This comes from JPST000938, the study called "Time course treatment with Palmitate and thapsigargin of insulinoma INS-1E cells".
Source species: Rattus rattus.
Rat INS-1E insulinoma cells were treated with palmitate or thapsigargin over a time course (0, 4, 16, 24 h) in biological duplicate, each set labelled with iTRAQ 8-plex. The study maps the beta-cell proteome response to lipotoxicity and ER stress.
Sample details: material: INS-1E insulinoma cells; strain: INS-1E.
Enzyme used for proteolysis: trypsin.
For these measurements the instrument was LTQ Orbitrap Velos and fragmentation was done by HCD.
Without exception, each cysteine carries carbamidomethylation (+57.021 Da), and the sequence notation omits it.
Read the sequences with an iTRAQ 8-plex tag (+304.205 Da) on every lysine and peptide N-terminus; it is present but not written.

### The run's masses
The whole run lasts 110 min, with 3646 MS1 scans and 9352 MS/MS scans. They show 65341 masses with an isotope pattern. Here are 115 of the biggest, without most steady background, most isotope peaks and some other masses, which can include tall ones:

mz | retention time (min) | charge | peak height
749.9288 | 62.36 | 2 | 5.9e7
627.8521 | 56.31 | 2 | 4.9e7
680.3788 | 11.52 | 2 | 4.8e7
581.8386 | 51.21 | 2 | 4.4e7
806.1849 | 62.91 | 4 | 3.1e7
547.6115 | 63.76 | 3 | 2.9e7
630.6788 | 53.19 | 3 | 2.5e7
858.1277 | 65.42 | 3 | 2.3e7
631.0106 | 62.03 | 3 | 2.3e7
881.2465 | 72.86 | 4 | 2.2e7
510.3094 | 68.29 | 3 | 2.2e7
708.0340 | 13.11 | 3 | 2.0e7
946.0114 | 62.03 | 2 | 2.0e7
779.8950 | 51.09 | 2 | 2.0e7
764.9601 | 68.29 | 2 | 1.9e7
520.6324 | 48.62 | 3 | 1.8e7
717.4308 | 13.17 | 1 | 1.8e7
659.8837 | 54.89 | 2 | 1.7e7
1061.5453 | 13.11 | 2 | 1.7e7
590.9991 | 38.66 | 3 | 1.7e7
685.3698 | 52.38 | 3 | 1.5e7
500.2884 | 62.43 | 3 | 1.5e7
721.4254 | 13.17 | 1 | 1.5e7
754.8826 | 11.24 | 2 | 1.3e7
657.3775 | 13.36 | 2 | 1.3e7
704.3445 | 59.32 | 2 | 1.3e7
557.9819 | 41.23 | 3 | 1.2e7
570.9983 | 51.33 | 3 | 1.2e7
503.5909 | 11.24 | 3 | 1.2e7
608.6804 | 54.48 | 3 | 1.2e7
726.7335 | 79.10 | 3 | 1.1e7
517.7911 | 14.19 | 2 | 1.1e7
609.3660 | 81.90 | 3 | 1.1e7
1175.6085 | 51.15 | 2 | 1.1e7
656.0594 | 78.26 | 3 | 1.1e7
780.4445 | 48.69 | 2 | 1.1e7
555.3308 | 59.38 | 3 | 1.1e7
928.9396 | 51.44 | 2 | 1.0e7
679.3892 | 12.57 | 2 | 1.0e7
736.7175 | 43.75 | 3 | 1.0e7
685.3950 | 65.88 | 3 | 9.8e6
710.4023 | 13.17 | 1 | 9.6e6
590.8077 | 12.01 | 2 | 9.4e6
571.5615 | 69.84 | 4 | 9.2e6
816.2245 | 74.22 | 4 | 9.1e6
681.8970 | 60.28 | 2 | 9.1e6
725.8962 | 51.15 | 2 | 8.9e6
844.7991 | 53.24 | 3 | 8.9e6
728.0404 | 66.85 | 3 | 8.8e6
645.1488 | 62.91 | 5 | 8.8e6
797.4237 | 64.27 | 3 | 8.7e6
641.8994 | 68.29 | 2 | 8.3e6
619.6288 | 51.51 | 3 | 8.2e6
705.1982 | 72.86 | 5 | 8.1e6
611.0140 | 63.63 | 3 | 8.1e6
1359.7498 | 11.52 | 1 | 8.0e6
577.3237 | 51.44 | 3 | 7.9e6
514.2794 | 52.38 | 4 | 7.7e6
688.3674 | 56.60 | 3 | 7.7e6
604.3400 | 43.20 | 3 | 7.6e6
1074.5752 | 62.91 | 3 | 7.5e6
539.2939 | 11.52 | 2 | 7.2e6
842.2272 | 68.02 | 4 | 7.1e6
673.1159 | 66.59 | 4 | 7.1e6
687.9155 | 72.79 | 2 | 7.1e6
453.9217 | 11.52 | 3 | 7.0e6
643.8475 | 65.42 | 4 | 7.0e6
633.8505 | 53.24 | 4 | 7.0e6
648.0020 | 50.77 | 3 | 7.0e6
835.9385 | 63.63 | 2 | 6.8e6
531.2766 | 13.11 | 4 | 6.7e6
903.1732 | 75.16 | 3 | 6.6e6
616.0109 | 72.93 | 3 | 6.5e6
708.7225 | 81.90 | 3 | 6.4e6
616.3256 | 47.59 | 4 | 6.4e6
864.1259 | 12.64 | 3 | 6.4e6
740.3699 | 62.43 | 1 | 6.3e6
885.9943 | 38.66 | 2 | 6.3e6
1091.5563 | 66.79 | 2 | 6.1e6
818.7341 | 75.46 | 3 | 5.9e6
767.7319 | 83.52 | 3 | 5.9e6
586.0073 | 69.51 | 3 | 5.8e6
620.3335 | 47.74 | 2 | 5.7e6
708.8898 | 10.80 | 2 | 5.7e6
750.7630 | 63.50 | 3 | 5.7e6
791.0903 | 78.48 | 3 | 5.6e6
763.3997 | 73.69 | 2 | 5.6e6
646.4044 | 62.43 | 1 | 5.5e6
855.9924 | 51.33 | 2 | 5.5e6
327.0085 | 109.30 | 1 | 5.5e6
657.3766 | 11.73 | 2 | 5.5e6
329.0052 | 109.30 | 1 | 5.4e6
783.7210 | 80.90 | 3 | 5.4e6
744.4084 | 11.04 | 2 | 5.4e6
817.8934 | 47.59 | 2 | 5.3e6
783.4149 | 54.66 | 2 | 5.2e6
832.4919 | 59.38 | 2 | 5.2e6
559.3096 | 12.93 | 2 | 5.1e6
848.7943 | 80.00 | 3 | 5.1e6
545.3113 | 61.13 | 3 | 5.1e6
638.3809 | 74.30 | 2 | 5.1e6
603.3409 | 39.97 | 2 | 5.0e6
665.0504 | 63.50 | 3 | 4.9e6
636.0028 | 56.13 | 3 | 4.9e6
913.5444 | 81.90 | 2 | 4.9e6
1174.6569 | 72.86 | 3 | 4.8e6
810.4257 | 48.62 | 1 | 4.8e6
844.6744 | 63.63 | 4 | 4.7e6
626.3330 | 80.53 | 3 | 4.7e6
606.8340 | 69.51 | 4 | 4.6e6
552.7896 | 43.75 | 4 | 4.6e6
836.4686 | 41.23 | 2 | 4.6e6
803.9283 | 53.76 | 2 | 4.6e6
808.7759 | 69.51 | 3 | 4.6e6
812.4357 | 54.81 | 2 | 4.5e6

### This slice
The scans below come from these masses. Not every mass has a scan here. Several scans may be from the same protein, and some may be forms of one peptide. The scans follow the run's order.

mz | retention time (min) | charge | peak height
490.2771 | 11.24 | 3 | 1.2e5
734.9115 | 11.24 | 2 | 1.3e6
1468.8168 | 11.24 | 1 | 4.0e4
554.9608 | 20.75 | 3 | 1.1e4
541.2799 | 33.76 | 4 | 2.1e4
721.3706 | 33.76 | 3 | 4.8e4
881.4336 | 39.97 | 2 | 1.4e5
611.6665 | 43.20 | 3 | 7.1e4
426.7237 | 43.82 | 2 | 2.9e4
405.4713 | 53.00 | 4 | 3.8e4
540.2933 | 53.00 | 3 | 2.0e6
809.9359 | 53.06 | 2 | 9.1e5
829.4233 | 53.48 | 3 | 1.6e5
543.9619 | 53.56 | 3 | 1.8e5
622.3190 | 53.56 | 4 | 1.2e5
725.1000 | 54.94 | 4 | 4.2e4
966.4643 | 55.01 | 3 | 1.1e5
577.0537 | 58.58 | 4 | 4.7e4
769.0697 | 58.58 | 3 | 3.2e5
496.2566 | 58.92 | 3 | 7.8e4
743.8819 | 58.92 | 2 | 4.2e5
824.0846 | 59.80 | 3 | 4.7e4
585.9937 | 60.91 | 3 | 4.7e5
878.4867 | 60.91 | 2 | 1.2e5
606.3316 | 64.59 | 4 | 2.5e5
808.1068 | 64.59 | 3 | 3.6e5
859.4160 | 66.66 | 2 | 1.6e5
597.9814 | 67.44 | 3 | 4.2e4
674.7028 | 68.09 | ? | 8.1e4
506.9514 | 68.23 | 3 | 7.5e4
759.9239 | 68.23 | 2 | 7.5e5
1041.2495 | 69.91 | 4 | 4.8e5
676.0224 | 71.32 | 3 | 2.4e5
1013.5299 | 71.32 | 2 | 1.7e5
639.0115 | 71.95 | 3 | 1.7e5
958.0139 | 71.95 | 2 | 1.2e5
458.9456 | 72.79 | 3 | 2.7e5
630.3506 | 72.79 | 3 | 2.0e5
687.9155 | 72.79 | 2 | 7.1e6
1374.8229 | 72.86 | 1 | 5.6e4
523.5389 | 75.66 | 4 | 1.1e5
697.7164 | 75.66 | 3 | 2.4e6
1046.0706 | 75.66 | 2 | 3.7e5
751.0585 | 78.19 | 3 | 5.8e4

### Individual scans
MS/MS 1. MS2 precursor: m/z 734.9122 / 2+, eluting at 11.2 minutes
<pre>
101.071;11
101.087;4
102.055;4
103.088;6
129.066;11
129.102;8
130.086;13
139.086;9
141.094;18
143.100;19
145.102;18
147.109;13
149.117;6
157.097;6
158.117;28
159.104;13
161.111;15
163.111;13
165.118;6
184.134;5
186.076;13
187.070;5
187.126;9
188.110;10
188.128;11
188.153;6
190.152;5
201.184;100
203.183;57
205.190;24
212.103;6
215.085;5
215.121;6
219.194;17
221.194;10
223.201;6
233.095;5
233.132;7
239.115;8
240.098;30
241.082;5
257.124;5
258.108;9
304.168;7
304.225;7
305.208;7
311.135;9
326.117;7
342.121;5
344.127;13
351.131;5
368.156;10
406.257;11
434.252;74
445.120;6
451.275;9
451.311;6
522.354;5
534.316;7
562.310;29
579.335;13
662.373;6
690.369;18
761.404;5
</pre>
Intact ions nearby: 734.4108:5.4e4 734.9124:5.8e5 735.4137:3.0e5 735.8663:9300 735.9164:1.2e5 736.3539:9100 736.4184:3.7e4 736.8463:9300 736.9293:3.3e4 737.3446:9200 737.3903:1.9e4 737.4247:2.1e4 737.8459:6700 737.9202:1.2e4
Peak assignments: 101.07 (Imm-Q), 102.06 (Imm-E), 305.21 (whole tag), 406.26 (a1), 434.25 (b1), 451.31 (y1), 522.35 (y2), 534.32 (a2), 562.31 (b2), 662.37 (a3), 690.37 (b3), 761.40 (b4)
Best candidate: EQQAADAK
Probability correct: 99%
Competing matches: nothing close
Protein: ADP-ribosylation factor GTPase-activating protein 2 (Arfgap2, Q3MID3, Rattus norvegicus)

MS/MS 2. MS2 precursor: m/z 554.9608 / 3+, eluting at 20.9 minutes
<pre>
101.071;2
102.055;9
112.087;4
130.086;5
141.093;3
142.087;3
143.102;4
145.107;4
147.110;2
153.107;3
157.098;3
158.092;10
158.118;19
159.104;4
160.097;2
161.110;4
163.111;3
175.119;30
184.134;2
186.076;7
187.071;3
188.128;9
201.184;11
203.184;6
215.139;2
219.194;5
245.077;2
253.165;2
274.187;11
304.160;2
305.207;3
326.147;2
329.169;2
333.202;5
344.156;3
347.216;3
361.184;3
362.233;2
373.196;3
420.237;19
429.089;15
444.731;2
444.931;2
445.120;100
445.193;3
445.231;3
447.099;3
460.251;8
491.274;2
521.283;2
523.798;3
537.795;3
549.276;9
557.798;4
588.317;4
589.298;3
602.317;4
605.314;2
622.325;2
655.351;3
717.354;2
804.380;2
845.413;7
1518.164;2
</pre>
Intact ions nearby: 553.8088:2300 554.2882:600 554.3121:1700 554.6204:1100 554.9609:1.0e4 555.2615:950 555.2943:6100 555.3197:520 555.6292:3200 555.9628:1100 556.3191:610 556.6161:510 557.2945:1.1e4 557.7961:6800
Peak assignments: 101.07 (Imm-Q), 102.06 (Imm-E), 112.09 (Imm-R-NH3), 158.09 (y1-NH3), 175.12 (y1), 304.16 (y2), 305.21 (whole tag), 344.16 (y3-NH3), 361.18 (y3), 420.24 (b1), 460.25 (y4), 521.28 (a2), 537.80 (b7^2), 549.28 (b2), 557.80 (y10^2), 589.30 (y5), 602.32 (b8^2), 622.33 (y11^2), 717.35 (y6), 845.41 (y8)
Best candidate: DELRGAQEVGER
Probability correct: 99%
Competing matches: nothing close
Protein: Plectin (Plec, P30427, Rattus norvegicus)

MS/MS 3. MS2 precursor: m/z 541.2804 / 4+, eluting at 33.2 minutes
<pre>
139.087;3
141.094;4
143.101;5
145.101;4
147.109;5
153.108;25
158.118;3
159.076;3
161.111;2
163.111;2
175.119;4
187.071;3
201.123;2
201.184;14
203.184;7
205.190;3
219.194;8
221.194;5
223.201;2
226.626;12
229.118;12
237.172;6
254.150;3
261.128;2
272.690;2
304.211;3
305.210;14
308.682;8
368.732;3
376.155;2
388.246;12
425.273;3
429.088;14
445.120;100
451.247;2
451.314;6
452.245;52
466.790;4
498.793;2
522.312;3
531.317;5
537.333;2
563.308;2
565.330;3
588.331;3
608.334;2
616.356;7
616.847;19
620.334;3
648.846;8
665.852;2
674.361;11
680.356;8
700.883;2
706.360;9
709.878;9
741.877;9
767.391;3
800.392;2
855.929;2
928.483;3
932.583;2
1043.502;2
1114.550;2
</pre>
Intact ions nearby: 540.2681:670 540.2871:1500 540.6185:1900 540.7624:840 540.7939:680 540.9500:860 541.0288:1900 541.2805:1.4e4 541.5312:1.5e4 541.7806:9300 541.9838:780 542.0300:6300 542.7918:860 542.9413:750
Peak assignments: 304.21 (y2^2), 305.21 (whole tag), 368.73 (y3^2), 425.27 (y4^2), 451.31 (y1), 452.25 (b1), 466.79 (y5-CH4SO^2), 498.79 (y5^2), 531.32 (y6-CH4SO^2), 537.33 (a2), 563.31 (y6^2), 565.33 (b2), 588.33 (y7-CH4SO^2), 616.36 (b3-CH4SO), 616.85 (y8-CH4SO^2), 620.33 (y7^2), 648.85 (y8^2), 674.36 (y9-CH4SO^2), 680.36 (b3), 706.36 (y9^2), 709.88 (y10-CH4SO^2), 741.88 (y10^2), 855.93 (y12^2), 932.58 (y5-CH4SO)
Best candidate: M(ox)LDADGNEM(ox)IERK
Probability correct: 99%
Competing matches: nothing close
Protein: Calcium uptake protein 2, mitochondrial (Micu2, F1LMJ8, Rattus norvegicus)

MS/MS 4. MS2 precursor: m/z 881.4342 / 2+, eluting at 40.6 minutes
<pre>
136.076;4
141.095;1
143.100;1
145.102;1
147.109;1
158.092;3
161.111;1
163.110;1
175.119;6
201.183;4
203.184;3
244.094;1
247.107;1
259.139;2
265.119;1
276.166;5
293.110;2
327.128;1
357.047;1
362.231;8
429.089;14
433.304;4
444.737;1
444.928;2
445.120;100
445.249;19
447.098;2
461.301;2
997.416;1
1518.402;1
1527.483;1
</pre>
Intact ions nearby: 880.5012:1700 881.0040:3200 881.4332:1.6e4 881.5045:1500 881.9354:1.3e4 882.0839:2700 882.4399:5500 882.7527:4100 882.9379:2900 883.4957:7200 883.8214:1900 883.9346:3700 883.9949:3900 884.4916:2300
Peak assignments: no ion series assigned
Best candidate: unassigned

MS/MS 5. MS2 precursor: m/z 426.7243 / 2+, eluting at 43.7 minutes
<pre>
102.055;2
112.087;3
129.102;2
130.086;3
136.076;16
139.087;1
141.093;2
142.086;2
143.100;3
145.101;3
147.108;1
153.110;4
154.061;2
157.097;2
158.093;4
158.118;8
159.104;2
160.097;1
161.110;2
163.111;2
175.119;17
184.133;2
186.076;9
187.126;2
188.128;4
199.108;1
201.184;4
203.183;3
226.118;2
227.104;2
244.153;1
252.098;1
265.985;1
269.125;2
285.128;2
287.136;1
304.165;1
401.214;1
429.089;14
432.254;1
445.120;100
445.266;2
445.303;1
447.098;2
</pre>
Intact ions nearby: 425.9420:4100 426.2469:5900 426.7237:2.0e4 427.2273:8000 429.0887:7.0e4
Peak assignments: no ion series assigned
Best candidate: unidentified

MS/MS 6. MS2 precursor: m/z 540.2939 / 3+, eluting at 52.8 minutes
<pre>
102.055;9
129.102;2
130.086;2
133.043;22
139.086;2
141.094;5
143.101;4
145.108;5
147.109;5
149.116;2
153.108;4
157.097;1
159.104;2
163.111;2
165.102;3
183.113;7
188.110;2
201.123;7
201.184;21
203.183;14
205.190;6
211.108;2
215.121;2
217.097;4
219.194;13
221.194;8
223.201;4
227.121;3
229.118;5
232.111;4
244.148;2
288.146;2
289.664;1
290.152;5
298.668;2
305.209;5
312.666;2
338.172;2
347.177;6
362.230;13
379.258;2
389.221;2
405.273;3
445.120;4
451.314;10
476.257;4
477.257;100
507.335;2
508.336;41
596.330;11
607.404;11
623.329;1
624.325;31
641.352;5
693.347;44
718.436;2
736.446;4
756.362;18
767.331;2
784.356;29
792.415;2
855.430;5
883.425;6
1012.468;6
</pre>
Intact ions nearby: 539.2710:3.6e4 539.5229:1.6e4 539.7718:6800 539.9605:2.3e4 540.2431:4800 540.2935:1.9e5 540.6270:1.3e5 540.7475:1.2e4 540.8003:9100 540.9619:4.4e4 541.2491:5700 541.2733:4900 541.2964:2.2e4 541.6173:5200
Peak assignments: 102.06 (Imm-E), 129.10 (internal VG-CO), 133.04 (Imm-C(cam)), 157.10 (internal VG), 201.12 (internal VE-CO), 211.11 (internal VE-H2O), 229.12 (internal VE), 305.21 (whole tag), 362.23 (b1), 451.31 (y1), 477.26 (b2), 508.34 (y2), 596.33 (a3), 607.40 (y3), 624.33 (b3), 718.44 (y4-H2O), 736.45 (y4), 756.36 (a4), 784.36 (b4), 855.43 (a5), 883.43 (b5), 1012.47 (b6)
Best candidate: GDFCVEVGK
Probability correct: 99%
Competing matches: nothing close
Protein: Nucleoside diphosphate kinase (Nme3, A6HCY6, Rattus norvegicus)

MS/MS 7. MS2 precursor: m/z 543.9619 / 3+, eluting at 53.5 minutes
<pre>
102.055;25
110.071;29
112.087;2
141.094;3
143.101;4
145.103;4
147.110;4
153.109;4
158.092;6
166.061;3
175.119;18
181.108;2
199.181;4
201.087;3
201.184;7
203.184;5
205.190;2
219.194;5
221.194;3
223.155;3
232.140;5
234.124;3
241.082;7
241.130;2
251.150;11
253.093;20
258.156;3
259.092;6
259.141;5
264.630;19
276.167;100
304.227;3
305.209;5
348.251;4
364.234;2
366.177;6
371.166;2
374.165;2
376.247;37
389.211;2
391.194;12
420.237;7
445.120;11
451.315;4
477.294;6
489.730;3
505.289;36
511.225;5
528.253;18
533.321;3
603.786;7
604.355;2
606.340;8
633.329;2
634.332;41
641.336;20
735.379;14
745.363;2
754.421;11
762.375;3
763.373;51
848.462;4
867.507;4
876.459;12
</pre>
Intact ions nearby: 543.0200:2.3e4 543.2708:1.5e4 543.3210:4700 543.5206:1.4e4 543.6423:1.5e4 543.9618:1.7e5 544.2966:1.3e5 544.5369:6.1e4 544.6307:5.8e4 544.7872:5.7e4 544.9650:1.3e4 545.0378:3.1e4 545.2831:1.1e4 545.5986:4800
Peak assignments: 102.06 (Imm-E), 110.07 (Imm-H), 112.09 (Imm-R-NH3), 158.09 (y1-NH3), 175.12 (y1), 223.16 (internal LH-CO), 241.08 (internal EE-H2O), 251.15 (internal LH), 253.09 (internal HD), 258.16 (y2-H2O), 259.09 (internal EE), 259.14 (y2-NH3), 264.63 (y4^2), 276.17 (y2), 305.21 (whole tag), 348.25 (a1), 364.23 (internal LLH), 366.18 (internal LHD), 374.17 (y3-NH3), 376.25 (b1), 391.19 (y3), 477.29 (a2), 505.29 (b2), 511.23 (y4-NH3), 528.25 (y4), 606.34 (a3), 634.33 (b3), 641.34 (y5), 735.38 (a4), 745.36 (b4-H2O), 754.42 (y6), 763.37 (b4), 848.46 (a5), 867.51 (y7), 876.46 (b5)
Best candidate: AEEELLLHDTR
Probability correct: 99%
Competing matches: nothing close
Protein: Protein phosphatase 1 regulatory subunit (Ppp1r12c, A0A0G2K4R1, Rattus norvegicus)

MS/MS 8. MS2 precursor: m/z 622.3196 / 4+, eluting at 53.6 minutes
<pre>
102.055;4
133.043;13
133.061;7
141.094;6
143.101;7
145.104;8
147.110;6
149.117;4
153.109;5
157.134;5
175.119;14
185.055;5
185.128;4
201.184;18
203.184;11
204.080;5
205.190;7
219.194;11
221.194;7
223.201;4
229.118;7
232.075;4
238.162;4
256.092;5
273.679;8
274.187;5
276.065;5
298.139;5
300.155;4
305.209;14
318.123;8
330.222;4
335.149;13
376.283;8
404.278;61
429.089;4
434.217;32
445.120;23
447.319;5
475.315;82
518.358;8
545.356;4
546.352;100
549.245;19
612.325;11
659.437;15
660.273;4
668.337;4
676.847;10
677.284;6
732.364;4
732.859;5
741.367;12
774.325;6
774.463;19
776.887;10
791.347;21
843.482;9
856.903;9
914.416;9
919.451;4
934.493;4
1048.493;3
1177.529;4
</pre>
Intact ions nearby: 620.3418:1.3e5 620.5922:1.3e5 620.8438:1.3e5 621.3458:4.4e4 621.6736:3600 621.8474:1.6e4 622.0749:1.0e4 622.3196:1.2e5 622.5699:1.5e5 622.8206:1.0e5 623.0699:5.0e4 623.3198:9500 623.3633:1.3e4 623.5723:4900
Peak assignments: 102.06 (Imm-E), 133.04 (Imm-C(cam)), 157.13 (internal AL-CO), 175.12 (y1), 185.13 (internal AL), 204.08 (internal CA-CO), 229.12 (internal LD), 232.08 (internal CA), 276.07 (internal DC), 300.16 (internal ALD), 305.21 (whole tag), 318.12 (y2-NH3), 335.15 (y2), 376.28 (a1), 404.28 (b1), 434.22 (y3), 447.32 (a2), 475.32 (b2), 518.36 (a3), 546.35 (b3), 549.25 (y4), 612.33 (y7^2), 659.44 (b4), 660.27 (y5-NH3), 668.34 (y8-NH3^2), 676.85 (y8^2), 732.36 (y9-H2O^2), 732.86 (y9-NH3^2), 741.37 (y9^2), 774.33 (y6-NH3), 774.46 (b5), 776.89 (y10^2), 791.35 (y6), 856.90 (y11^2), 914.42 (y12^2), 934.49 (b6)
Best candidate: VAALDCAEEKNQDVCR
Probability correct: 99%
Competing matches: nothing close
Protein: Sulfhydryl oxidase (Qsox2, D3ZP13, Rattus norvegicus)

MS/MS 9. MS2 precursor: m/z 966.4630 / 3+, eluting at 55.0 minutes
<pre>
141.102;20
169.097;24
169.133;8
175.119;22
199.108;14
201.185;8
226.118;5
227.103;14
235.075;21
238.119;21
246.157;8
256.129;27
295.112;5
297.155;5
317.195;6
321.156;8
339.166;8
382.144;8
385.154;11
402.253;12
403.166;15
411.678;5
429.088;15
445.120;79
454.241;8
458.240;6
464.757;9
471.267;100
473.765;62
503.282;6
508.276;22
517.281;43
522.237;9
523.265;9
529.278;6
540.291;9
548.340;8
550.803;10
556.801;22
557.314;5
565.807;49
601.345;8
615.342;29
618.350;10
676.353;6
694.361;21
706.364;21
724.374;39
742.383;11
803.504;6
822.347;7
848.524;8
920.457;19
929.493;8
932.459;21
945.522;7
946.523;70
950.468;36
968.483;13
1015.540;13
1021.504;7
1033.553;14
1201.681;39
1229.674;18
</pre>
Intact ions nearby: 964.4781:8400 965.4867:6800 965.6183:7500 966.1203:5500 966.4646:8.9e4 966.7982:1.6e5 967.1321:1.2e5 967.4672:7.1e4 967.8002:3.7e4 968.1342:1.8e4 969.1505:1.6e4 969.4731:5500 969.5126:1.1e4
Peak assignments: 141.10 (internal PA-CO), 169.10 (internal PA), 175.12 (y1), 199.11 (internal PE-CO), 226.12 (internal PGA), 227.10 (internal PE), 235.08 (internal SM(ox)), 238.12 (internal PAS-H2O), 246.16 (y2), 256.13 (internal PAS), 295.11 (internal M(ox)F), 297.16 (internal PGAA), 317.20 (y3), 382.14 (internal SM(ox)F), 403.17 (y8-NH3^2), 411.68 (y8^2), 454.24 (y5-NH3), 464.76 (b6-H2O^2), 471.27 (y5), 473.77 (b6^2), 508.28 (b7-H2O^2), 517.28 (b7^2), 540.29 (y6-H3PO4), 548.34 (b2), 556.80 (b8-H2O^2), 565.81 (b8^2), 615.34 (b9^2), 618.35 (b3-NH3), 724.37 (y8-H3PO4), 822.35 (y8), 929.49 (b6-NH3), 946.52 (b6), 950.47 (y10-H3PO4), 1015.54 (b7-H2O), 1021.50 (y11-H3PO4), 1033.55 (b7), 1201.68 (a9), 1229.67 (b9)
Best candidate: SRSPVDSPVPASM(ox)FAPEPSS(ph)PGAAR
Probability correct: 95%
Competing matches: nothing close
Protein: GTP-binding protein 1 (Gtpbp1, D2XV59, Rattus norvegicus)

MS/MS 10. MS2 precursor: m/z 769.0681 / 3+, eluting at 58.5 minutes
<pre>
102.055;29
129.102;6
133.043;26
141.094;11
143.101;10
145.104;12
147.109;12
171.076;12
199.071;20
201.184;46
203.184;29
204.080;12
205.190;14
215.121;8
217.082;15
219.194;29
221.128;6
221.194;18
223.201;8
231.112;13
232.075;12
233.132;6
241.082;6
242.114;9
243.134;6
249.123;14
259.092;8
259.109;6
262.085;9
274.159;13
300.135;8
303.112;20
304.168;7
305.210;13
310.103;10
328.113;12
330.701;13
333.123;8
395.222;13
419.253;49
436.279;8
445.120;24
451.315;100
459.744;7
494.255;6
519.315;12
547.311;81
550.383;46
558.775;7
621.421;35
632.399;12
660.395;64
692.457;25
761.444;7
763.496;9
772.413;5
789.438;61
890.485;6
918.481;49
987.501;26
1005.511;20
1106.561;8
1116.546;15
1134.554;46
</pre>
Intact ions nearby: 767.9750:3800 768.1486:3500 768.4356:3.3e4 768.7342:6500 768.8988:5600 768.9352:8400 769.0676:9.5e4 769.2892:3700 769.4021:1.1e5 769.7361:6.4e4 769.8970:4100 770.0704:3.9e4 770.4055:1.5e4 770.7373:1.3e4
Peak assignments: 102.06 (Imm-E), 133.04 (Imm-C(cam)), 199.07 (internal ES-H2O), 204.08 (internal CA-CO), 217.08 (internal ES), 221.13 (internal FT-CO), 231.11 (internal FT-H2O), 232.08 (internal CA), 241.08 (internal EE-H2O), 243.13 (internal LE), 249.12 (internal FT), 259.09 (internal EE), 262.09 (internal TC), 303.11 (internal CAA), 305.21 (whole tag), 333.12 (internal TCA), 419.25 (b1), 451.32 (y1), 519.32 (a2), 547.31 (b2), 550.38 (y2), 621.42 (y3), 632.40 (a3), 660.40 (b3), 692.46 (y4), 761.44 (a4), 763.50 (y5), 772.41 (b4-NH3), 789.44 (b4), 890.49 (a5), 918.48 (b5), 987.50 (b6-H2O), 1005.51 (b6), 1106.56 (a7), 1116.55 (b7-H2O), 1134.55 (b7)
Best candidate: NQLEESEFTCAAAVK
Probability correct: 99%
Competing matches: nothing close
Protein: Unconventional myosin-XVIIIa (Myo18a, D3ZFD0, Rattus norvegicus)

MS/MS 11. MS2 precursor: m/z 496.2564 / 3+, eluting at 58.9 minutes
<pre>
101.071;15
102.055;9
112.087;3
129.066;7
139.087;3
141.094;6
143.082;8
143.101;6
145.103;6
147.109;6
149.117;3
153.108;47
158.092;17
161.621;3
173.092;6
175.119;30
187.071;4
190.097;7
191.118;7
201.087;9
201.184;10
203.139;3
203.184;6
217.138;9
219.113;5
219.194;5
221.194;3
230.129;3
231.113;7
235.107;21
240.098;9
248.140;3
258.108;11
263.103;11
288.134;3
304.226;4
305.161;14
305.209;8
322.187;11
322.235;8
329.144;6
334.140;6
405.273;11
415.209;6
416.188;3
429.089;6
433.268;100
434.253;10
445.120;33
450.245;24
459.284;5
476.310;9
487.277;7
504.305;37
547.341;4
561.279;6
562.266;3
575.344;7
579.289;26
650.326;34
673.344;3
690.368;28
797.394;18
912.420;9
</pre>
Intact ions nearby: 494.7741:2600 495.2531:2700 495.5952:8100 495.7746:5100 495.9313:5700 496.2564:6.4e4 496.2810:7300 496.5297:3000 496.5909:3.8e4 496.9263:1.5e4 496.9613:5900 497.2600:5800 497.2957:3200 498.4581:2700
Peak assignments: 101.07 (Imm-Q), 102.06 (Imm-E), 112.09 (Imm-R-NH3), 143.08 (internal AA), 158.09 (y1-NH3), 173.09 (internal AE-CO), 175.12 (y1), 187.07 (internal AD), 191.12 (internal FA-CO), 201.09 (internal AE), 219.11 (internal FA), 235.11 (internal DF-CO), 240.10 (internal EQ-H2O), 258.11 (internal EQ), 263.10 (internal DF), 305.16 (y2-NH3), 305.21 (whole tag), 322.19 (y2), 329.14 (internal AEQ), 334.14 (internal ADF), 405.27 (a1), 433.27 (b1), 450.25 (y3), 476.31 (a2), 487.28 (b2-NH3), 504.31 (b2), 561.28 (y4-H2O), 562.27 (y4-NH3), 575.34 (b3), 579.29 (y4), 650.33 (y5), 673.34 (b4-NH3), 690.37 (b4), 797.39 (y6), 912.42 (y7)
Best candidate: QAADFAEQFR
Probability correct: 99%
Competing matches: nothing close
Protein: CDKN2AIP N-terminal-like protein (Cdkn2aipnl, Q5RK03, Rattus norvegicus)

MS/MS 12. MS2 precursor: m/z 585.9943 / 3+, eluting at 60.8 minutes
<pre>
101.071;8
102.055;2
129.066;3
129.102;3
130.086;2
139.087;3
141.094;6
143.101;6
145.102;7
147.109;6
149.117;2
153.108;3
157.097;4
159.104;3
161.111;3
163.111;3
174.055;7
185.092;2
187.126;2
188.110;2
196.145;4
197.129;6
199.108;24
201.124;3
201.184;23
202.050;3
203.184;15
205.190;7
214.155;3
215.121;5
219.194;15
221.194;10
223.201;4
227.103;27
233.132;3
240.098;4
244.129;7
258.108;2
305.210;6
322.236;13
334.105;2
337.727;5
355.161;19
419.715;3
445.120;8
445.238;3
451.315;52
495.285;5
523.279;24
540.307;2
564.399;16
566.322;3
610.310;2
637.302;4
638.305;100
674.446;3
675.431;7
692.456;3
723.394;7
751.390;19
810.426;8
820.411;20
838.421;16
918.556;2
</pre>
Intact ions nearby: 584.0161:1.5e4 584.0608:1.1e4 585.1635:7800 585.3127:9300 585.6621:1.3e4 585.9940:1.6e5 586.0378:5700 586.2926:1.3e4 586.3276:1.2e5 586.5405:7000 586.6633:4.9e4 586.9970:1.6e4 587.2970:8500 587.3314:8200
Peak assignments: 101.07 (Imm-Q), 102.06 (Imm-E), 157.10 (internal SP-CO), 185.09 (internal SP), 199.11 (internal PE-CO), 201.12 (internal LS), 227.10 (internal PE), 240.10 (internal EQ-H2O), 258.11 (internal EQ), 305.21 (whole tag), 355.16 (internal PEQ), 451.32 (y1), 495.29 (a1), 523.28 (b1), 564.40 (y2), 610.31 (a2), 638.31 (b2), 674.45 (y3-H2O), 675.43 (y3-NH3), 692.46 (y3), 723.39 (a3), 751.39 (b3), 810.43 (a4), 820.41 (b4-H2O), 838.42 (b4), 918.56 (y5)
Best candidate: W(diox)DLSPEQIK
Probability correct: 90%
Competing matches: nothing close
Protein: Neurolysin, mitochondrial (Nln, P42676, Rattus norvegicus)

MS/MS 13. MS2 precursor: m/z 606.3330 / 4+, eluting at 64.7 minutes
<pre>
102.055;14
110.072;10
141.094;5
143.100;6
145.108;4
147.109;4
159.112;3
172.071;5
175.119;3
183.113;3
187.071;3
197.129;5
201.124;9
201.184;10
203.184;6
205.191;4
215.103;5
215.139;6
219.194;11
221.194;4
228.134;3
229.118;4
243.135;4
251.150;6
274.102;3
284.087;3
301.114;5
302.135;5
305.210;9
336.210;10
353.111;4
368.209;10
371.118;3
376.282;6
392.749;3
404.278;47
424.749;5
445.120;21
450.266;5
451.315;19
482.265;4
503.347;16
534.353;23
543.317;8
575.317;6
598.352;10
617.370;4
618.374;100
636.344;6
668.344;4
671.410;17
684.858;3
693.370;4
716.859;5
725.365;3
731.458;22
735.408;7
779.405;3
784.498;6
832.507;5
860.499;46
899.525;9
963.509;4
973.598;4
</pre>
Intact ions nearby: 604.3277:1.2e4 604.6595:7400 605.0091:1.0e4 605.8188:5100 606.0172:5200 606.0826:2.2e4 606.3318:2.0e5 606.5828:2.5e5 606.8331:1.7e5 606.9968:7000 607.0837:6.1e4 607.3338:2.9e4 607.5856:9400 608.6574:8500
Peak assignments: 102.06 (Imm-E), 110.07 (Imm-H), 172.07 (internal NG), 187.07 (internal GE), 201.12 (internal DI-CO), 215.10 (internal VD), 215.14 (internal IE-CO), 228.13 (internal IN), 229.12 (internal DI), 243.14 (internal IE), 251.15 (internal LH), 274.10 (internal GES), 301.11 (internal NGE), 302.14 (internal SVD), 305.21 (whole tag), 336.21 (y3-CH4SO^2), 368.21 (y3^2), 376.28 (a1), 392.75 (y4-CH4SO^2), 404.28 (b1), 424.75 (y4^2), 450.27 (y5-CH4SO^2), 451.32 (y1), 482.27 (y5^2), 503.35 (b2), 534.35 (y2-CH4SO), 543.32 (y7-CH4SO^2), 575.32 (y7^2), 598.35 (y2), 618.37 (b3), 636.34 (y9-CH4SO^2), 668.34 (y9^2), 671.41 (y3-CH4SO), 693.37 (y10-CH4SO^2), 716.86 (y10-NH3^2), 725.37 (y10^2), 731.46 (b4), 735.41 (y3), 784.50 (y4-CH4SO), 832.51 (a5), 860.50 (b5), 899.53 (y5-CH4SO), 963.51 (y5)
Best candidate: VVDIEINGESVDLHM(ox)K
Probability correct: 99%
Competing matches: nothing close
Protein: phosphatidate phosphatase (Lpin1, A6HAS6, Rattus norvegicus)

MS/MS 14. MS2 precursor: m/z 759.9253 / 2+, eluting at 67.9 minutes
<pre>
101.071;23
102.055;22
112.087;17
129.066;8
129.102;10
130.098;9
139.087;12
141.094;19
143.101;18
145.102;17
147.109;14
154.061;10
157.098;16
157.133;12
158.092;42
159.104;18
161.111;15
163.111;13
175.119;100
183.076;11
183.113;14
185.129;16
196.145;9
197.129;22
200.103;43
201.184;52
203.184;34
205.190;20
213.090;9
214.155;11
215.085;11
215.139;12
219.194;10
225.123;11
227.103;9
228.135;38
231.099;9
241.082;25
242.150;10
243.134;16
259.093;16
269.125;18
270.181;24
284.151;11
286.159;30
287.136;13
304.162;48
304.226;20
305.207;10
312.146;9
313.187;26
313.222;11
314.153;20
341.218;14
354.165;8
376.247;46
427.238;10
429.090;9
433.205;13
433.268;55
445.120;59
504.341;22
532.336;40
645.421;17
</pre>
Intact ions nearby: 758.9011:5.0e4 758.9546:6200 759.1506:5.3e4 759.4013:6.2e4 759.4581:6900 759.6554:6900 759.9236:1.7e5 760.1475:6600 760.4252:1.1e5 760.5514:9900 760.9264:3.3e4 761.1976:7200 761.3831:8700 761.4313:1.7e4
Peak assignments: 101.07 (Imm-Q), 102.06 (Imm-E), 112.09 (Imm-R-NH3), 158.09 (y1-NH3), 175.12 (y1), 270.18 (internal GVL), 286.16 (y2-H2O), 287.14 (y2-NH3), 304.16 (y2), 305.21 (whole tag), 313.19 (internal LAQ), 341.22 (internal GVLA), 376.25 (b1), 433.21 (y3), 433.27 (b2), 504.34 (a3), 532.34 (b3), 645.42 (b4)
Best candidate: AGVLAQLEEER
Probability correct: 99%
Competing matches: nothing close
Protein: Myosin heavy chain 14 (Myh14, A0A8I6A9A3, Rattus norvegicus)

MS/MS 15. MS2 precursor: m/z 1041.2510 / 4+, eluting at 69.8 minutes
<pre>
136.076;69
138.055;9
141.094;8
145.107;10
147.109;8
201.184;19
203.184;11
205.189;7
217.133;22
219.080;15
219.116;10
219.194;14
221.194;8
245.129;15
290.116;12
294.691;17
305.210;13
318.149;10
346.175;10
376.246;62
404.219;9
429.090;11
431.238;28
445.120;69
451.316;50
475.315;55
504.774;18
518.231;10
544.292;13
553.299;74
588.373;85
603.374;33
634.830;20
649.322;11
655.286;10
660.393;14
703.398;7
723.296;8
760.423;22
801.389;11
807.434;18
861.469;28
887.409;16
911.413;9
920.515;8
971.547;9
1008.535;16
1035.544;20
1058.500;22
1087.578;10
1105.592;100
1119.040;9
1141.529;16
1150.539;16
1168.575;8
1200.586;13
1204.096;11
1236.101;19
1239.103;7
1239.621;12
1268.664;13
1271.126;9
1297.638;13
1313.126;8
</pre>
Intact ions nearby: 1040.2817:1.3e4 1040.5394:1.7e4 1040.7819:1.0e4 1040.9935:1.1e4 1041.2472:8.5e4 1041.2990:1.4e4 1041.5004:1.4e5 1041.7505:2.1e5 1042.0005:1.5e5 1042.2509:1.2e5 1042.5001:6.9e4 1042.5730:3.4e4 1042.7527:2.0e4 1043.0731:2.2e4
Peak assignments: 136.08 (Imm-Y), 217.13 (internal PF-CO), 245.13 (internal PF), 294.69 (y2^2), 305.21 (whole tag), 318.15 (internal GM(ox)L), 346.18 (internal PFT), 376.25 (b1), 431.24 (y5^2), 451.32 (y1), 475.32 (b2), 504.77 (y6^2), 544.29 (y7-H2O^2), 553.30 (y7^2), 588.37 (y2), 603.37 (b3), 634.83 (y8^2), 655.29 (internal PFTGDH), 660.39 (b4), 703.40 (y3), 760.42 (y4), 801.39 (y11^2), 807.43 (b5), 861.47 (y5), 920.52 (b6), 971.55 (b7-CH4SO), 1008.54 (y6), 1035.54 (b7), 1087.58 (y7-H2O), 1105.59 (y7), 1268.66 (y8), 1297.64 (b9)
Best candidate: AVQGM(ox)LDFDYVCSRDEPSVAAM(diox)VYPFTGDHK
Probability correct: 80%
Competing matches: anything else (20%)
Protein: ATP-citrate synthase (Acly, P16638, Rattus norvegicus), if the peptide is right

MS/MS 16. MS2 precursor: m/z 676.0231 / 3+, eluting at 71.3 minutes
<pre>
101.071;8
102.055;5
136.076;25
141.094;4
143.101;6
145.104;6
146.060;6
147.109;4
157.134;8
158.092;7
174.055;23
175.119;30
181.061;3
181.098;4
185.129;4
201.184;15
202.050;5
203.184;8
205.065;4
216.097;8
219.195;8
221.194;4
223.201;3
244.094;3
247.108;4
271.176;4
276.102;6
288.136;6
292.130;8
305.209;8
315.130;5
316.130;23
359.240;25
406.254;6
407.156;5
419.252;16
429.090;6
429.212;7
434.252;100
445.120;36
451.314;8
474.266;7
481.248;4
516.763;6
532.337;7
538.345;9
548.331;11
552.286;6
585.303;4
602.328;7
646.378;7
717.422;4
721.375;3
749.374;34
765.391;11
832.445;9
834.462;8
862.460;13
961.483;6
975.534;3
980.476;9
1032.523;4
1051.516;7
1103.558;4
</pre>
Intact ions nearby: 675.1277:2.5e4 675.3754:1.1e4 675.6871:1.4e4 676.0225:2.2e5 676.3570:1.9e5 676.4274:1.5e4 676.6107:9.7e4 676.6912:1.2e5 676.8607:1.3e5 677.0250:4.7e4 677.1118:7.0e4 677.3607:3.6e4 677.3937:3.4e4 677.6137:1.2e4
Peak assignments: 101.07 (Imm-Q), 102.06 (Imm-E), 136.08 (Imm-Y), 157.13 (internal LA-CO), 158.09 (y1-NH3), 175.12 (y1), 185.13 (internal LA), 216.10 (internal SQ), 244.09 (internal QD), 271.18 (y2-NH3), 288.14 (internal PW(diox)-CO), 292.13 (internal QY), 305.21 (whole tag), 315.13 (internal QDA), 316.13 (internal PW(diox)), 359.24 (y3), 406.25 (a1), 407.16 (internal YQD), 429.21 (internal PW(diox)L), 434.25 (b1), 474.27 (y4), 585.30 (y5-NH3), 602.33 (y5), 721.38 (a3), 749.37 (b3), 765.39 (y6), 834.46 (a4), 862.46 (b4), 975.53 (b5), 980.48 (y8), 1051.52 (y9)
Best candidate: EPW(diox)LLASQYQDAIR
Probability correct: 90%
Competing matches: nothing close
Protein: Glucosidase II alpha subunit (Ganab, D3ZAN3, Rattus norvegicus)

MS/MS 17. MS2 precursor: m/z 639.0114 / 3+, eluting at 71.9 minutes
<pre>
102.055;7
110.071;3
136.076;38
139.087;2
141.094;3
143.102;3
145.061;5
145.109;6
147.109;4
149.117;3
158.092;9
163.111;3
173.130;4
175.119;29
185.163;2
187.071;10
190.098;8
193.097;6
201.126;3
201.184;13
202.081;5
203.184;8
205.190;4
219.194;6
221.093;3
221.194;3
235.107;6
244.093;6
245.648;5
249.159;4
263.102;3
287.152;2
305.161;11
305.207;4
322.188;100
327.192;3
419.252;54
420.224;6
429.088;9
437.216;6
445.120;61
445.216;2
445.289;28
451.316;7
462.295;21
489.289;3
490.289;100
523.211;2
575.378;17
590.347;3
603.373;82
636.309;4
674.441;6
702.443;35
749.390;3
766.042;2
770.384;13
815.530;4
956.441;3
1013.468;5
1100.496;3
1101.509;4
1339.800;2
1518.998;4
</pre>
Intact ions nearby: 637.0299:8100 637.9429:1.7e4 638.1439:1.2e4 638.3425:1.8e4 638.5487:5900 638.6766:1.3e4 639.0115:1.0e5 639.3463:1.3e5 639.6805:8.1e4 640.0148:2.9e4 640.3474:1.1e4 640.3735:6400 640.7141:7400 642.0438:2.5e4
Peak assignments: 102.06 (Imm-E), 136.08 (Imm-Y), 145.06 (internal SG), 158.09 (y1-NH3), 173.13 (internal LS-CO), 175.12 (y1), 187.07 (internal GE), 193.10 (internal GY-CO), 201.13 (internal LS), 202.08 (internal SGG), 221.09 (internal GY), 235.11 (internal DF-CO), 244.09 (internal GGE), 263.10 (internal DF), 305.16 (y2-NH3), 305.21 (whole tag), 322.19 (y2), 419.25 (b1), 437.22 (y3), 462.30 (a2), 490.29 (b2), 575.38 (a3), 603.37 (b3), 674.44 (a4), 702.44 (b4), 770.38 (y6), 815.53 (b5), 956.44 (y8), 1013.47 (y9), 1100.50 (y10)
Best candidate: NALVLSGGEGYIDFR
Probability correct: 99%
Competing matches: nothing close
Protein: C-Jun-amino-terminal kinase-interacting protein 3 (Mapk8ip3, E9PSK7, Rattus norvegicus)

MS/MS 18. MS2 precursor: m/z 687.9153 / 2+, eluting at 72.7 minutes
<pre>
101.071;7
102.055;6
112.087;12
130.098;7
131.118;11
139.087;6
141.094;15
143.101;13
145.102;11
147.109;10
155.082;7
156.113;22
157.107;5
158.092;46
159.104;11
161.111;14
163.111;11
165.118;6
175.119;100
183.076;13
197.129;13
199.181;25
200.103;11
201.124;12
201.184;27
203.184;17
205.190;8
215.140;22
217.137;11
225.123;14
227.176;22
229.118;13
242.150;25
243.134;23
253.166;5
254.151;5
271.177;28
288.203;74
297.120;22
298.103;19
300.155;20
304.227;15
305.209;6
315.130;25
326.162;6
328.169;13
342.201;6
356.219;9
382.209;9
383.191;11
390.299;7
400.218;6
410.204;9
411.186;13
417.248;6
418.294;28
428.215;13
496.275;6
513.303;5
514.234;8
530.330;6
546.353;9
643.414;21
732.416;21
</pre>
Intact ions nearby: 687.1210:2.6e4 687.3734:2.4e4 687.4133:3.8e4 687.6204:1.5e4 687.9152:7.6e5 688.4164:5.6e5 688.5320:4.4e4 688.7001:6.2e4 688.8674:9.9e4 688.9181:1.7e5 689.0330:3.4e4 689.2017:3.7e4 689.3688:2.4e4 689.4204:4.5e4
Peak assignments: 101.07 (Imm-Q), 102.06 (Imm-E), 112.09 (Imm-R-NH3), 157.11 (y1-H2O), 158.09 (y1-NH3), 175.12 (y1), 271.18 (y2-NH3), 288.20 (y2), 300.16 (internal ADL), 305.21 (whole tag), 315.13 (internal QAD), 342.20 (internal DLL), 356.22 (internal LLE), 390.30 (a1), 400.22 (y3-NH3), 417.25 (y3), 418.29 (b1), 428.22 (internal QADL), 513.30 (y4-NH3), 530.33 (y4), 546.35 (b2), 643.41 (y5), 732.42 (b4)
Best candidate: LQADLLELR
Probability correct: 99%
Competing matches: nothing close
Protein: peptidylprolyl isomerase (Fkbp15, A0A8I6A7U0, Rattus norvegicus)

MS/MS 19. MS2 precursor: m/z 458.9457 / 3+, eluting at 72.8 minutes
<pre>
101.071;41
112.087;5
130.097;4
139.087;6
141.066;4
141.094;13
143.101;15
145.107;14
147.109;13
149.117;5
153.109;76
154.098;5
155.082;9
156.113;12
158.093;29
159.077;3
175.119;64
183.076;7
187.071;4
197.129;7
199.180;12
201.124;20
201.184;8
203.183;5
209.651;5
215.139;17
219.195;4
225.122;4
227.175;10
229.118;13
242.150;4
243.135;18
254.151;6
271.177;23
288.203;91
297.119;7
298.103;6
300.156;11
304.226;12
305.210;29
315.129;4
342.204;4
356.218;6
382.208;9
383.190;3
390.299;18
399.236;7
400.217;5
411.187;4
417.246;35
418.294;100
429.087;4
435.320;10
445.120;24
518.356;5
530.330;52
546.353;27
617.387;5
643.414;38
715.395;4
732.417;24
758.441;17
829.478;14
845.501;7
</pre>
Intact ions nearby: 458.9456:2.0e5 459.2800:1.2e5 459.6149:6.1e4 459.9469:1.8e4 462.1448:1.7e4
Same neutral mass as scan 18, at another charge and at about the same time. The peaks in common include scan 18's b1, b2, b4, y1, y2, y3, y4 and y5.
Peak assignments: 101.07 (Imm-Q), 112.09 (Imm-R-NH3), 158.09 (y1-NH3), 159.08 (internal AD-CO), 175.12 (y1), 187.07 (internal AD), 199.18 (internal LL-CO), 201.12 (internal DL-CO), 215.14 (internal LE-CO), 225.12 (internal LE-H2O), 227.18 (internal LL), 229.12 (internal DL), 243.14 (internal LE), 271.18 (y2-NH3), 288.20 (y2), 300.16 (internal ADL), 305.21 (whole tag), 315.13 (internal QAD), 342.20 (internal DLL), 356.22 (internal LLE), 390.30 (a1), 399.24 (y3-H2O), 400.22 (y3-NH3), 417.25 (y3), 418.29 (b1), 518.36 (a2), 530.33 (y4), 546.35 (b2), 617.39 (b3), 643.41 (y5), 715.40 (b4-NH3), 732.42 (b4), 758.44 (y6), 829.48 (y7), 845.50 (b5)
Best candidate: LQADLLELR
Probability correct: 99%
Competing matches: nothing close
Protein: peptidylprolyl isomerase (Fkbp15, A0A8I6A7U0, Rattus norvegicus)

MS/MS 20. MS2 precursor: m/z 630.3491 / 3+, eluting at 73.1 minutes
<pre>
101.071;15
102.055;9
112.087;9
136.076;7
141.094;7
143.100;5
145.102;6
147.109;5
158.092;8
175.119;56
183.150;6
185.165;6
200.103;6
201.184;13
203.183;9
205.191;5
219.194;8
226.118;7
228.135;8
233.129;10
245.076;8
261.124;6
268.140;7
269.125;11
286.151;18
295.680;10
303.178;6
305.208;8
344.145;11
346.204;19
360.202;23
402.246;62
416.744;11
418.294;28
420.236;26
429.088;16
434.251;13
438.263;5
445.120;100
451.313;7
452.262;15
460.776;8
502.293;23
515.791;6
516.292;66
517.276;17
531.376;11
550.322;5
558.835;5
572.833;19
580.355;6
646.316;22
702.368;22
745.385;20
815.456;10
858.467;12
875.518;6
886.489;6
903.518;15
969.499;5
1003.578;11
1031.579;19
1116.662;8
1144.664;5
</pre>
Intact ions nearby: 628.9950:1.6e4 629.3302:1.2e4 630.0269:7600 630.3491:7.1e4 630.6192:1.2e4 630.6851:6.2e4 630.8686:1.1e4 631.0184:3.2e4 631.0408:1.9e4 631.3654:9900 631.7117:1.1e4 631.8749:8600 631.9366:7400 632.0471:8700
Peak assignments: 101.07 (Imm-Q), 102.06 (Imm-E), 112.09 (Imm-R-NH3), 158.09 (y1-NH3), 175.12 (y1), 200.10 (internal AQ), 228.14 (internal VQ), 245.08 (internal ED), 286.15 (y2-NH3), 295.68 (b2^2), 303.18 (y2), 305.21 (whole tag), 344.15 (internal VED), 360.20 (b3^2), 402.25 (y3), 416.74 (b4^2), 434.25 (b1), 452.26 (b5^2), 516.29 (b6^2), 517.28 (y4), 572.83 (b7^2), 646.32 (y5), 702.37 (b3-NH3), 745.39 (y6), 815.46 (b4-NH3), 858.47 (y7), 875.52 (a5), 886.49 (b5-NH3), 903.52 (b5), 969.50 (y8-NH3), 1003.58 (a6), 1031.58 (b6), 1116.66 (a7), 1144.66 (b7)
Best candidate: EREIAQLVEDVQR
Probability correct: 99%
Competing matches: nothing close
Protein: Homeobox protein cut-like 1 (Cux1, P53565, Rattus norvegicus)

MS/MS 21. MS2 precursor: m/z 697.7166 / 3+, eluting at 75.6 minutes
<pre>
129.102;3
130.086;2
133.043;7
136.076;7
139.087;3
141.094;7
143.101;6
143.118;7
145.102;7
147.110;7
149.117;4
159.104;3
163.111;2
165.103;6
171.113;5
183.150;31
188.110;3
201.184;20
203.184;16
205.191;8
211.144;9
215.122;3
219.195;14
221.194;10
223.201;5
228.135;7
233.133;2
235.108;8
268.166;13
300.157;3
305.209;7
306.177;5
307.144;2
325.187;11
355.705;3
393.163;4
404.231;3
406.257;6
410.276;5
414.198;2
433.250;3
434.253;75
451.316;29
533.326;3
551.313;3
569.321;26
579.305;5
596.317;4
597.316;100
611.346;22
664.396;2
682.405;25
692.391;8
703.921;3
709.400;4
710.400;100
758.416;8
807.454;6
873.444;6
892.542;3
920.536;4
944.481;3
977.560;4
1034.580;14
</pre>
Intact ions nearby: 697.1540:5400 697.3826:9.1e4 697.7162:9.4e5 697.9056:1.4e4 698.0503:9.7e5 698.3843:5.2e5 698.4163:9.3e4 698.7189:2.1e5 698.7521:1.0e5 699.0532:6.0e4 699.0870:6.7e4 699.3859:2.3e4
Peak assignments: 133.04 (Imm-C(cam)), 136.08 (Imm-Y), 143.12 (internal IG-CO), 171.11 (internal IG), 183.15 (internal LP-CO), 211.14 (internal LP), 228.14 (internal IGG), 268.17 (internal PIG), 300.16 (internal LAD), 305.21 (whole tag), 306.18 (y2^2), 325.19 (internal PIGG), 406.26 (a1), 434.25 (b1), 451.32 (y1), 569.32 (a2), 579.31 (b2-H2O), 597.32 (b2), 611.35 (y2), 682.41 (a3), 692.39 (b3-H2O), 710.40 (b3), 758.42 (y3), 807.45 (b4), 873.44 (y4), 892.54 (a5), 920.54 (b5), 944.48 (y5), 977.56 (b6), 1034.58 (b7)
Best candidate: EYLPIGGLADFCK
Probability correct: 99%
Competing matches: nothing close
Protein: Aspartate aminotransferase, mitochondrial (Got2, P00507, Rattus norvegicus)

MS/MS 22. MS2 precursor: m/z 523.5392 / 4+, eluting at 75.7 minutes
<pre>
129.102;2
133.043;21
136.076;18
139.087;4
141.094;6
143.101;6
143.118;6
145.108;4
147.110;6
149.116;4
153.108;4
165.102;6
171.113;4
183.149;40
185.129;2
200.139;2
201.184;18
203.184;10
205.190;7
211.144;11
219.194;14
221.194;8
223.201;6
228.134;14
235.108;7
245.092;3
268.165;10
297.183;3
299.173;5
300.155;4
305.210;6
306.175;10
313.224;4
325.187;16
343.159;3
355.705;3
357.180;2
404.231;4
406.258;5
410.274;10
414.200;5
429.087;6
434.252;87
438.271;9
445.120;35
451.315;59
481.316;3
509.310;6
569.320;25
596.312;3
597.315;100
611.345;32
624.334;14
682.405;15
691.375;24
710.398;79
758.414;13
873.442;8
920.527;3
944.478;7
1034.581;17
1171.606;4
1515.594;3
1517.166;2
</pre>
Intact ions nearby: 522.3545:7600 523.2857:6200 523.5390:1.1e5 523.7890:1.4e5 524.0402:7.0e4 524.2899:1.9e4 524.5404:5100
The same neutral mass as scan 21, in a different charge state and at about the same time. Shared peaks include that scan's b5, b7, y1, y2, y2^2, y3, y4 and y5.
Peak assignments: 133.04 (Imm-C(cam)), 136.08 (Imm-Y), 143.12 (internal IG-CO), 171.11 (internal IG), 183.15 (internal LP-CO), 185.13 (internal LA), 211.14 (internal LP), 228.13 (internal IGG), 268.17 (internal PIG), 299.17 (internal GGLA), 300.16 (internal LAD), 305.21 (whole tag), 306.18 (y2^2), 325.19 (internal PIGG), 357.18 (internal GLAD), 406.26 (a1), 434.25 (b1), 438.27 (internal PIGGL), 451.32 (y1), 509.31 (internal PIGGLA), 569.32 (a2), 597.32 (b2), 611.35 (y2), 682.41 (a3), 691.38 (y10^2), 710.40 (b3), 758.41 (y3), 873.44 (y4), 920.53 (b5), 944.48 (y5), 1034.58 (b7), 1171.61 (y8)
Best candidate: EYLPIGGLADFCK
Probability correct: 99%
Competing matches: nothing close
Protein: Aspartate aminotransferase, mitochondrial (Got2, P00507, Rattus norvegicus)

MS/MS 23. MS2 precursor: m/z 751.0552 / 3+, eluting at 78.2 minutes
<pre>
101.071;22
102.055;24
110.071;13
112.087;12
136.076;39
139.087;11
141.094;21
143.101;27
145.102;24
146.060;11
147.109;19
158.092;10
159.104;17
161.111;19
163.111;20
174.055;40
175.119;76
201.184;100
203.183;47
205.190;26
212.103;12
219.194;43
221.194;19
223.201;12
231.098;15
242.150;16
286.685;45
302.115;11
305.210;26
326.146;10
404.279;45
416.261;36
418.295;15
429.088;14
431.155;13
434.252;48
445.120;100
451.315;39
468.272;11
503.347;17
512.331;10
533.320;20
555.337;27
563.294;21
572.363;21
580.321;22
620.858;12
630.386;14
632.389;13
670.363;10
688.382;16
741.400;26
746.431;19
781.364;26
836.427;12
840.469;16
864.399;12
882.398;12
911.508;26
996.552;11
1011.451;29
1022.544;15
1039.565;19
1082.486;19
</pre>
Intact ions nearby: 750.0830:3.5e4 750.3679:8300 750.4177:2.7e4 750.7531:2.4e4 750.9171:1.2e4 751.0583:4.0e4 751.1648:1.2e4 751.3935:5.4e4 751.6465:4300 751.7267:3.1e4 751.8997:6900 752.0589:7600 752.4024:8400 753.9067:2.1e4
Peak assignments: 101.07 (Imm-Q), 102.06 (Imm-E), 112.09 (Imm-R-NH3), 158.09 (y1-NH3), 175.12 (y1), 242.15 (internal AVA), 286.69 (y4^2), 305.21 (whole tag), 416.26 (y3), 434.25 (b1), 555.34 (y4-NH3), 563.29 (b2), 572.36 (y4), 620.86 (y11^2), 670.36 (y5-NH3), 741.40 (y6-NH3), 781.36 (b3), 836.43 (y14-NH3^2), 840.47 (y7-NH3), 864.40 (b4-H2O), 882.40 (b4), 911.51 (y8-NH3), 1011.45 (b5), 1039.57 (y9-NH3), 1082.49 (b6)
Best candidate: EEW(diox)TEAIQAVADRLQR
Probability correct: 90%
Competing matches: nothing close
Protein: RAC-gamma serine/threonine-protein kinase (Akt3, Q63484, Rattus norvegicus)

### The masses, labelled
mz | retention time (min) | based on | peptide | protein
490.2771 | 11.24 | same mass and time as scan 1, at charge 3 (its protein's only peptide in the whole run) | EQQAADAK | Arfgap2 (rests on one peptide)
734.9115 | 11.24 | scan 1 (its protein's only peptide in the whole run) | EQQAADAK | Arfgap2 (rests on one peptide)
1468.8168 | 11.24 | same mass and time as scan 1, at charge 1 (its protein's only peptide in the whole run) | EQQAADAK | Arfgap2 (rests on one peptide)
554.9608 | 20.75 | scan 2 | DELRGAQEVGER | Plec
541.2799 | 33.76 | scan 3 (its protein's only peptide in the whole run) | M(ox)LDADGNEM(ox)IERK | Micu2 (rests on one peptide)
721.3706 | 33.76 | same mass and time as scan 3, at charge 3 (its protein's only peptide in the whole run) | M(ox)LDADGNEM(ox)IERK | Micu2 (rests on one peptide)
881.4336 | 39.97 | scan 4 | unassigned | -
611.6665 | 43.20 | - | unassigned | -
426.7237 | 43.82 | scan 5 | unassigned | -
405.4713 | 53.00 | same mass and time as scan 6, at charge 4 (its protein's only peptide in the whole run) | GDFCVEVGK | Nme3 (rests on one peptide)
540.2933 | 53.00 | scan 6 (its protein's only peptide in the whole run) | GDFCVEVGK | Nme3 (rests on one peptide)
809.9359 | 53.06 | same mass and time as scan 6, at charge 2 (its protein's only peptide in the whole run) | GDFCVEVGK | Nme3 (rests on one peptide)
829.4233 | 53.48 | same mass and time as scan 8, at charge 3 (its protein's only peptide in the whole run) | VAALDCAEEKNQDVCR | Qsox2 (rests on one peptide)
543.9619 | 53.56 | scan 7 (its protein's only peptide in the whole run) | AEEELLLHDTR | Ppp1r12c (rests on one peptide)
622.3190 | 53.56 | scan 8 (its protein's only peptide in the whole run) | VAALDCAEEKNQDVCR | Qsox2 (rests on one peptide)
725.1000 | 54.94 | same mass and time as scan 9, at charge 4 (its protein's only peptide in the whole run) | SRSPVDSPVPASM(ox)FAPEPSS(ph)PGAAR | Gtpbp1 (rests on one peptide)
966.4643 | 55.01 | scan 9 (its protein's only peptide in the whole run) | SRSPVDSPVPASM(ox)FAPEPSS(ph)PGAAR | Gtpbp1 (rests on one peptide)
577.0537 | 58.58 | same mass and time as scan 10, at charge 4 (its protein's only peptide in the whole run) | NQLEESEFTCAAAVK | Myo18a (rests on one peptide)
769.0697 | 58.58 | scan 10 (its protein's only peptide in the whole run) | NQLEESEFTCAAAVK | Myo18a (rests on one peptide)
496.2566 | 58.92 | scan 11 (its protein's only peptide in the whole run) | QAADFAEQFR | Cdkn2aipnl (rests on one peptide)
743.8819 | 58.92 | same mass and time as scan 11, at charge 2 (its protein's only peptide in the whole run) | QAADFAEQFR | Cdkn2aipnl (rests on one peptide)
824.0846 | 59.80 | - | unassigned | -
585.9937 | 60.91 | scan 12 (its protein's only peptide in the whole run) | W(diox)DLSPEQIK | Nln (rests on one peptide)
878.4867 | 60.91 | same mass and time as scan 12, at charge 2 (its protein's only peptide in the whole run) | W(diox)DLSPEQIK | Nln (rests on one peptide)
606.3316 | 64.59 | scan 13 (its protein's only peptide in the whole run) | VVDIEINGESVDLHM(ox)K | Lpin1 (rests on one peptide)
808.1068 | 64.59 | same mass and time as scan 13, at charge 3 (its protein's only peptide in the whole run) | VVDIEINGESVDLHM(ox)K | Lpin1 (rests on one peptide)
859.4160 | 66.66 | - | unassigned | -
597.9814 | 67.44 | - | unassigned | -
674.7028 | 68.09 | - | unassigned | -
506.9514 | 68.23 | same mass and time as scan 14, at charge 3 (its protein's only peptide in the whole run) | AGVLAQLEEER | Myh14 (rests on one peptide)
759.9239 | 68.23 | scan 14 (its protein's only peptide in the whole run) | AGVLAQLEEER | Myh14 (rests on one peptide)
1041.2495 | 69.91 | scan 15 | AVQGM(ox)LDFDYVCSRDEPSVAAM(diox)VYPFTGDHK (uncertain) | Acly, if the peptide is right
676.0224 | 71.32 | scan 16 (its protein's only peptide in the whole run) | EPW(diox)LLASQYQDAIR | Ganab (rests on one peptide)
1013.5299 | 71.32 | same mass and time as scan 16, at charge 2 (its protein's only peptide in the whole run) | EPW(diox)LLASQYQDAIR | Ganab (rests on one peptide)
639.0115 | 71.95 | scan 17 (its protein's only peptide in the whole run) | NALVLSGGEGYIDFR | Mapk8ip3 (rests on one peptide)
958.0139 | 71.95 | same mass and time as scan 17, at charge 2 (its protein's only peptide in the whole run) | NALVLSGGEGYIDFR | Mapk8ip3 (rests on one peptide)
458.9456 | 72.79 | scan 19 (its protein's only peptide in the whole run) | LQADLLELR | Fkbp15 (rests on one peptide)
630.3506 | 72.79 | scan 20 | EREIAQLVEDVQR | Cux1
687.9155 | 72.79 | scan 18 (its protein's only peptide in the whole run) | LQADLLELR | Fkbp15 (rests on one peptide)
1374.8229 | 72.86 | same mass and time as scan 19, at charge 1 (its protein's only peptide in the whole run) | LQADLLELR | Fkbp15 (rests on one peptide)
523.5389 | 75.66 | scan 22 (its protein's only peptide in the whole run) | EYLPIGGLADFCK | Got2 (rests on one peptide)
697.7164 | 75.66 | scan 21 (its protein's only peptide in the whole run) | EYLPIGGLADFCK | Got2 (rests on one peptide)
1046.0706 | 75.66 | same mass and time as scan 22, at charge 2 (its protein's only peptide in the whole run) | EYLPIGGLADFCK | Got2 (rests on one peptide)
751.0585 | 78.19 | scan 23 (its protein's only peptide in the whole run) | EEW(diox)TEAIQAVADRLQR | Akt3 (rests on one peptide)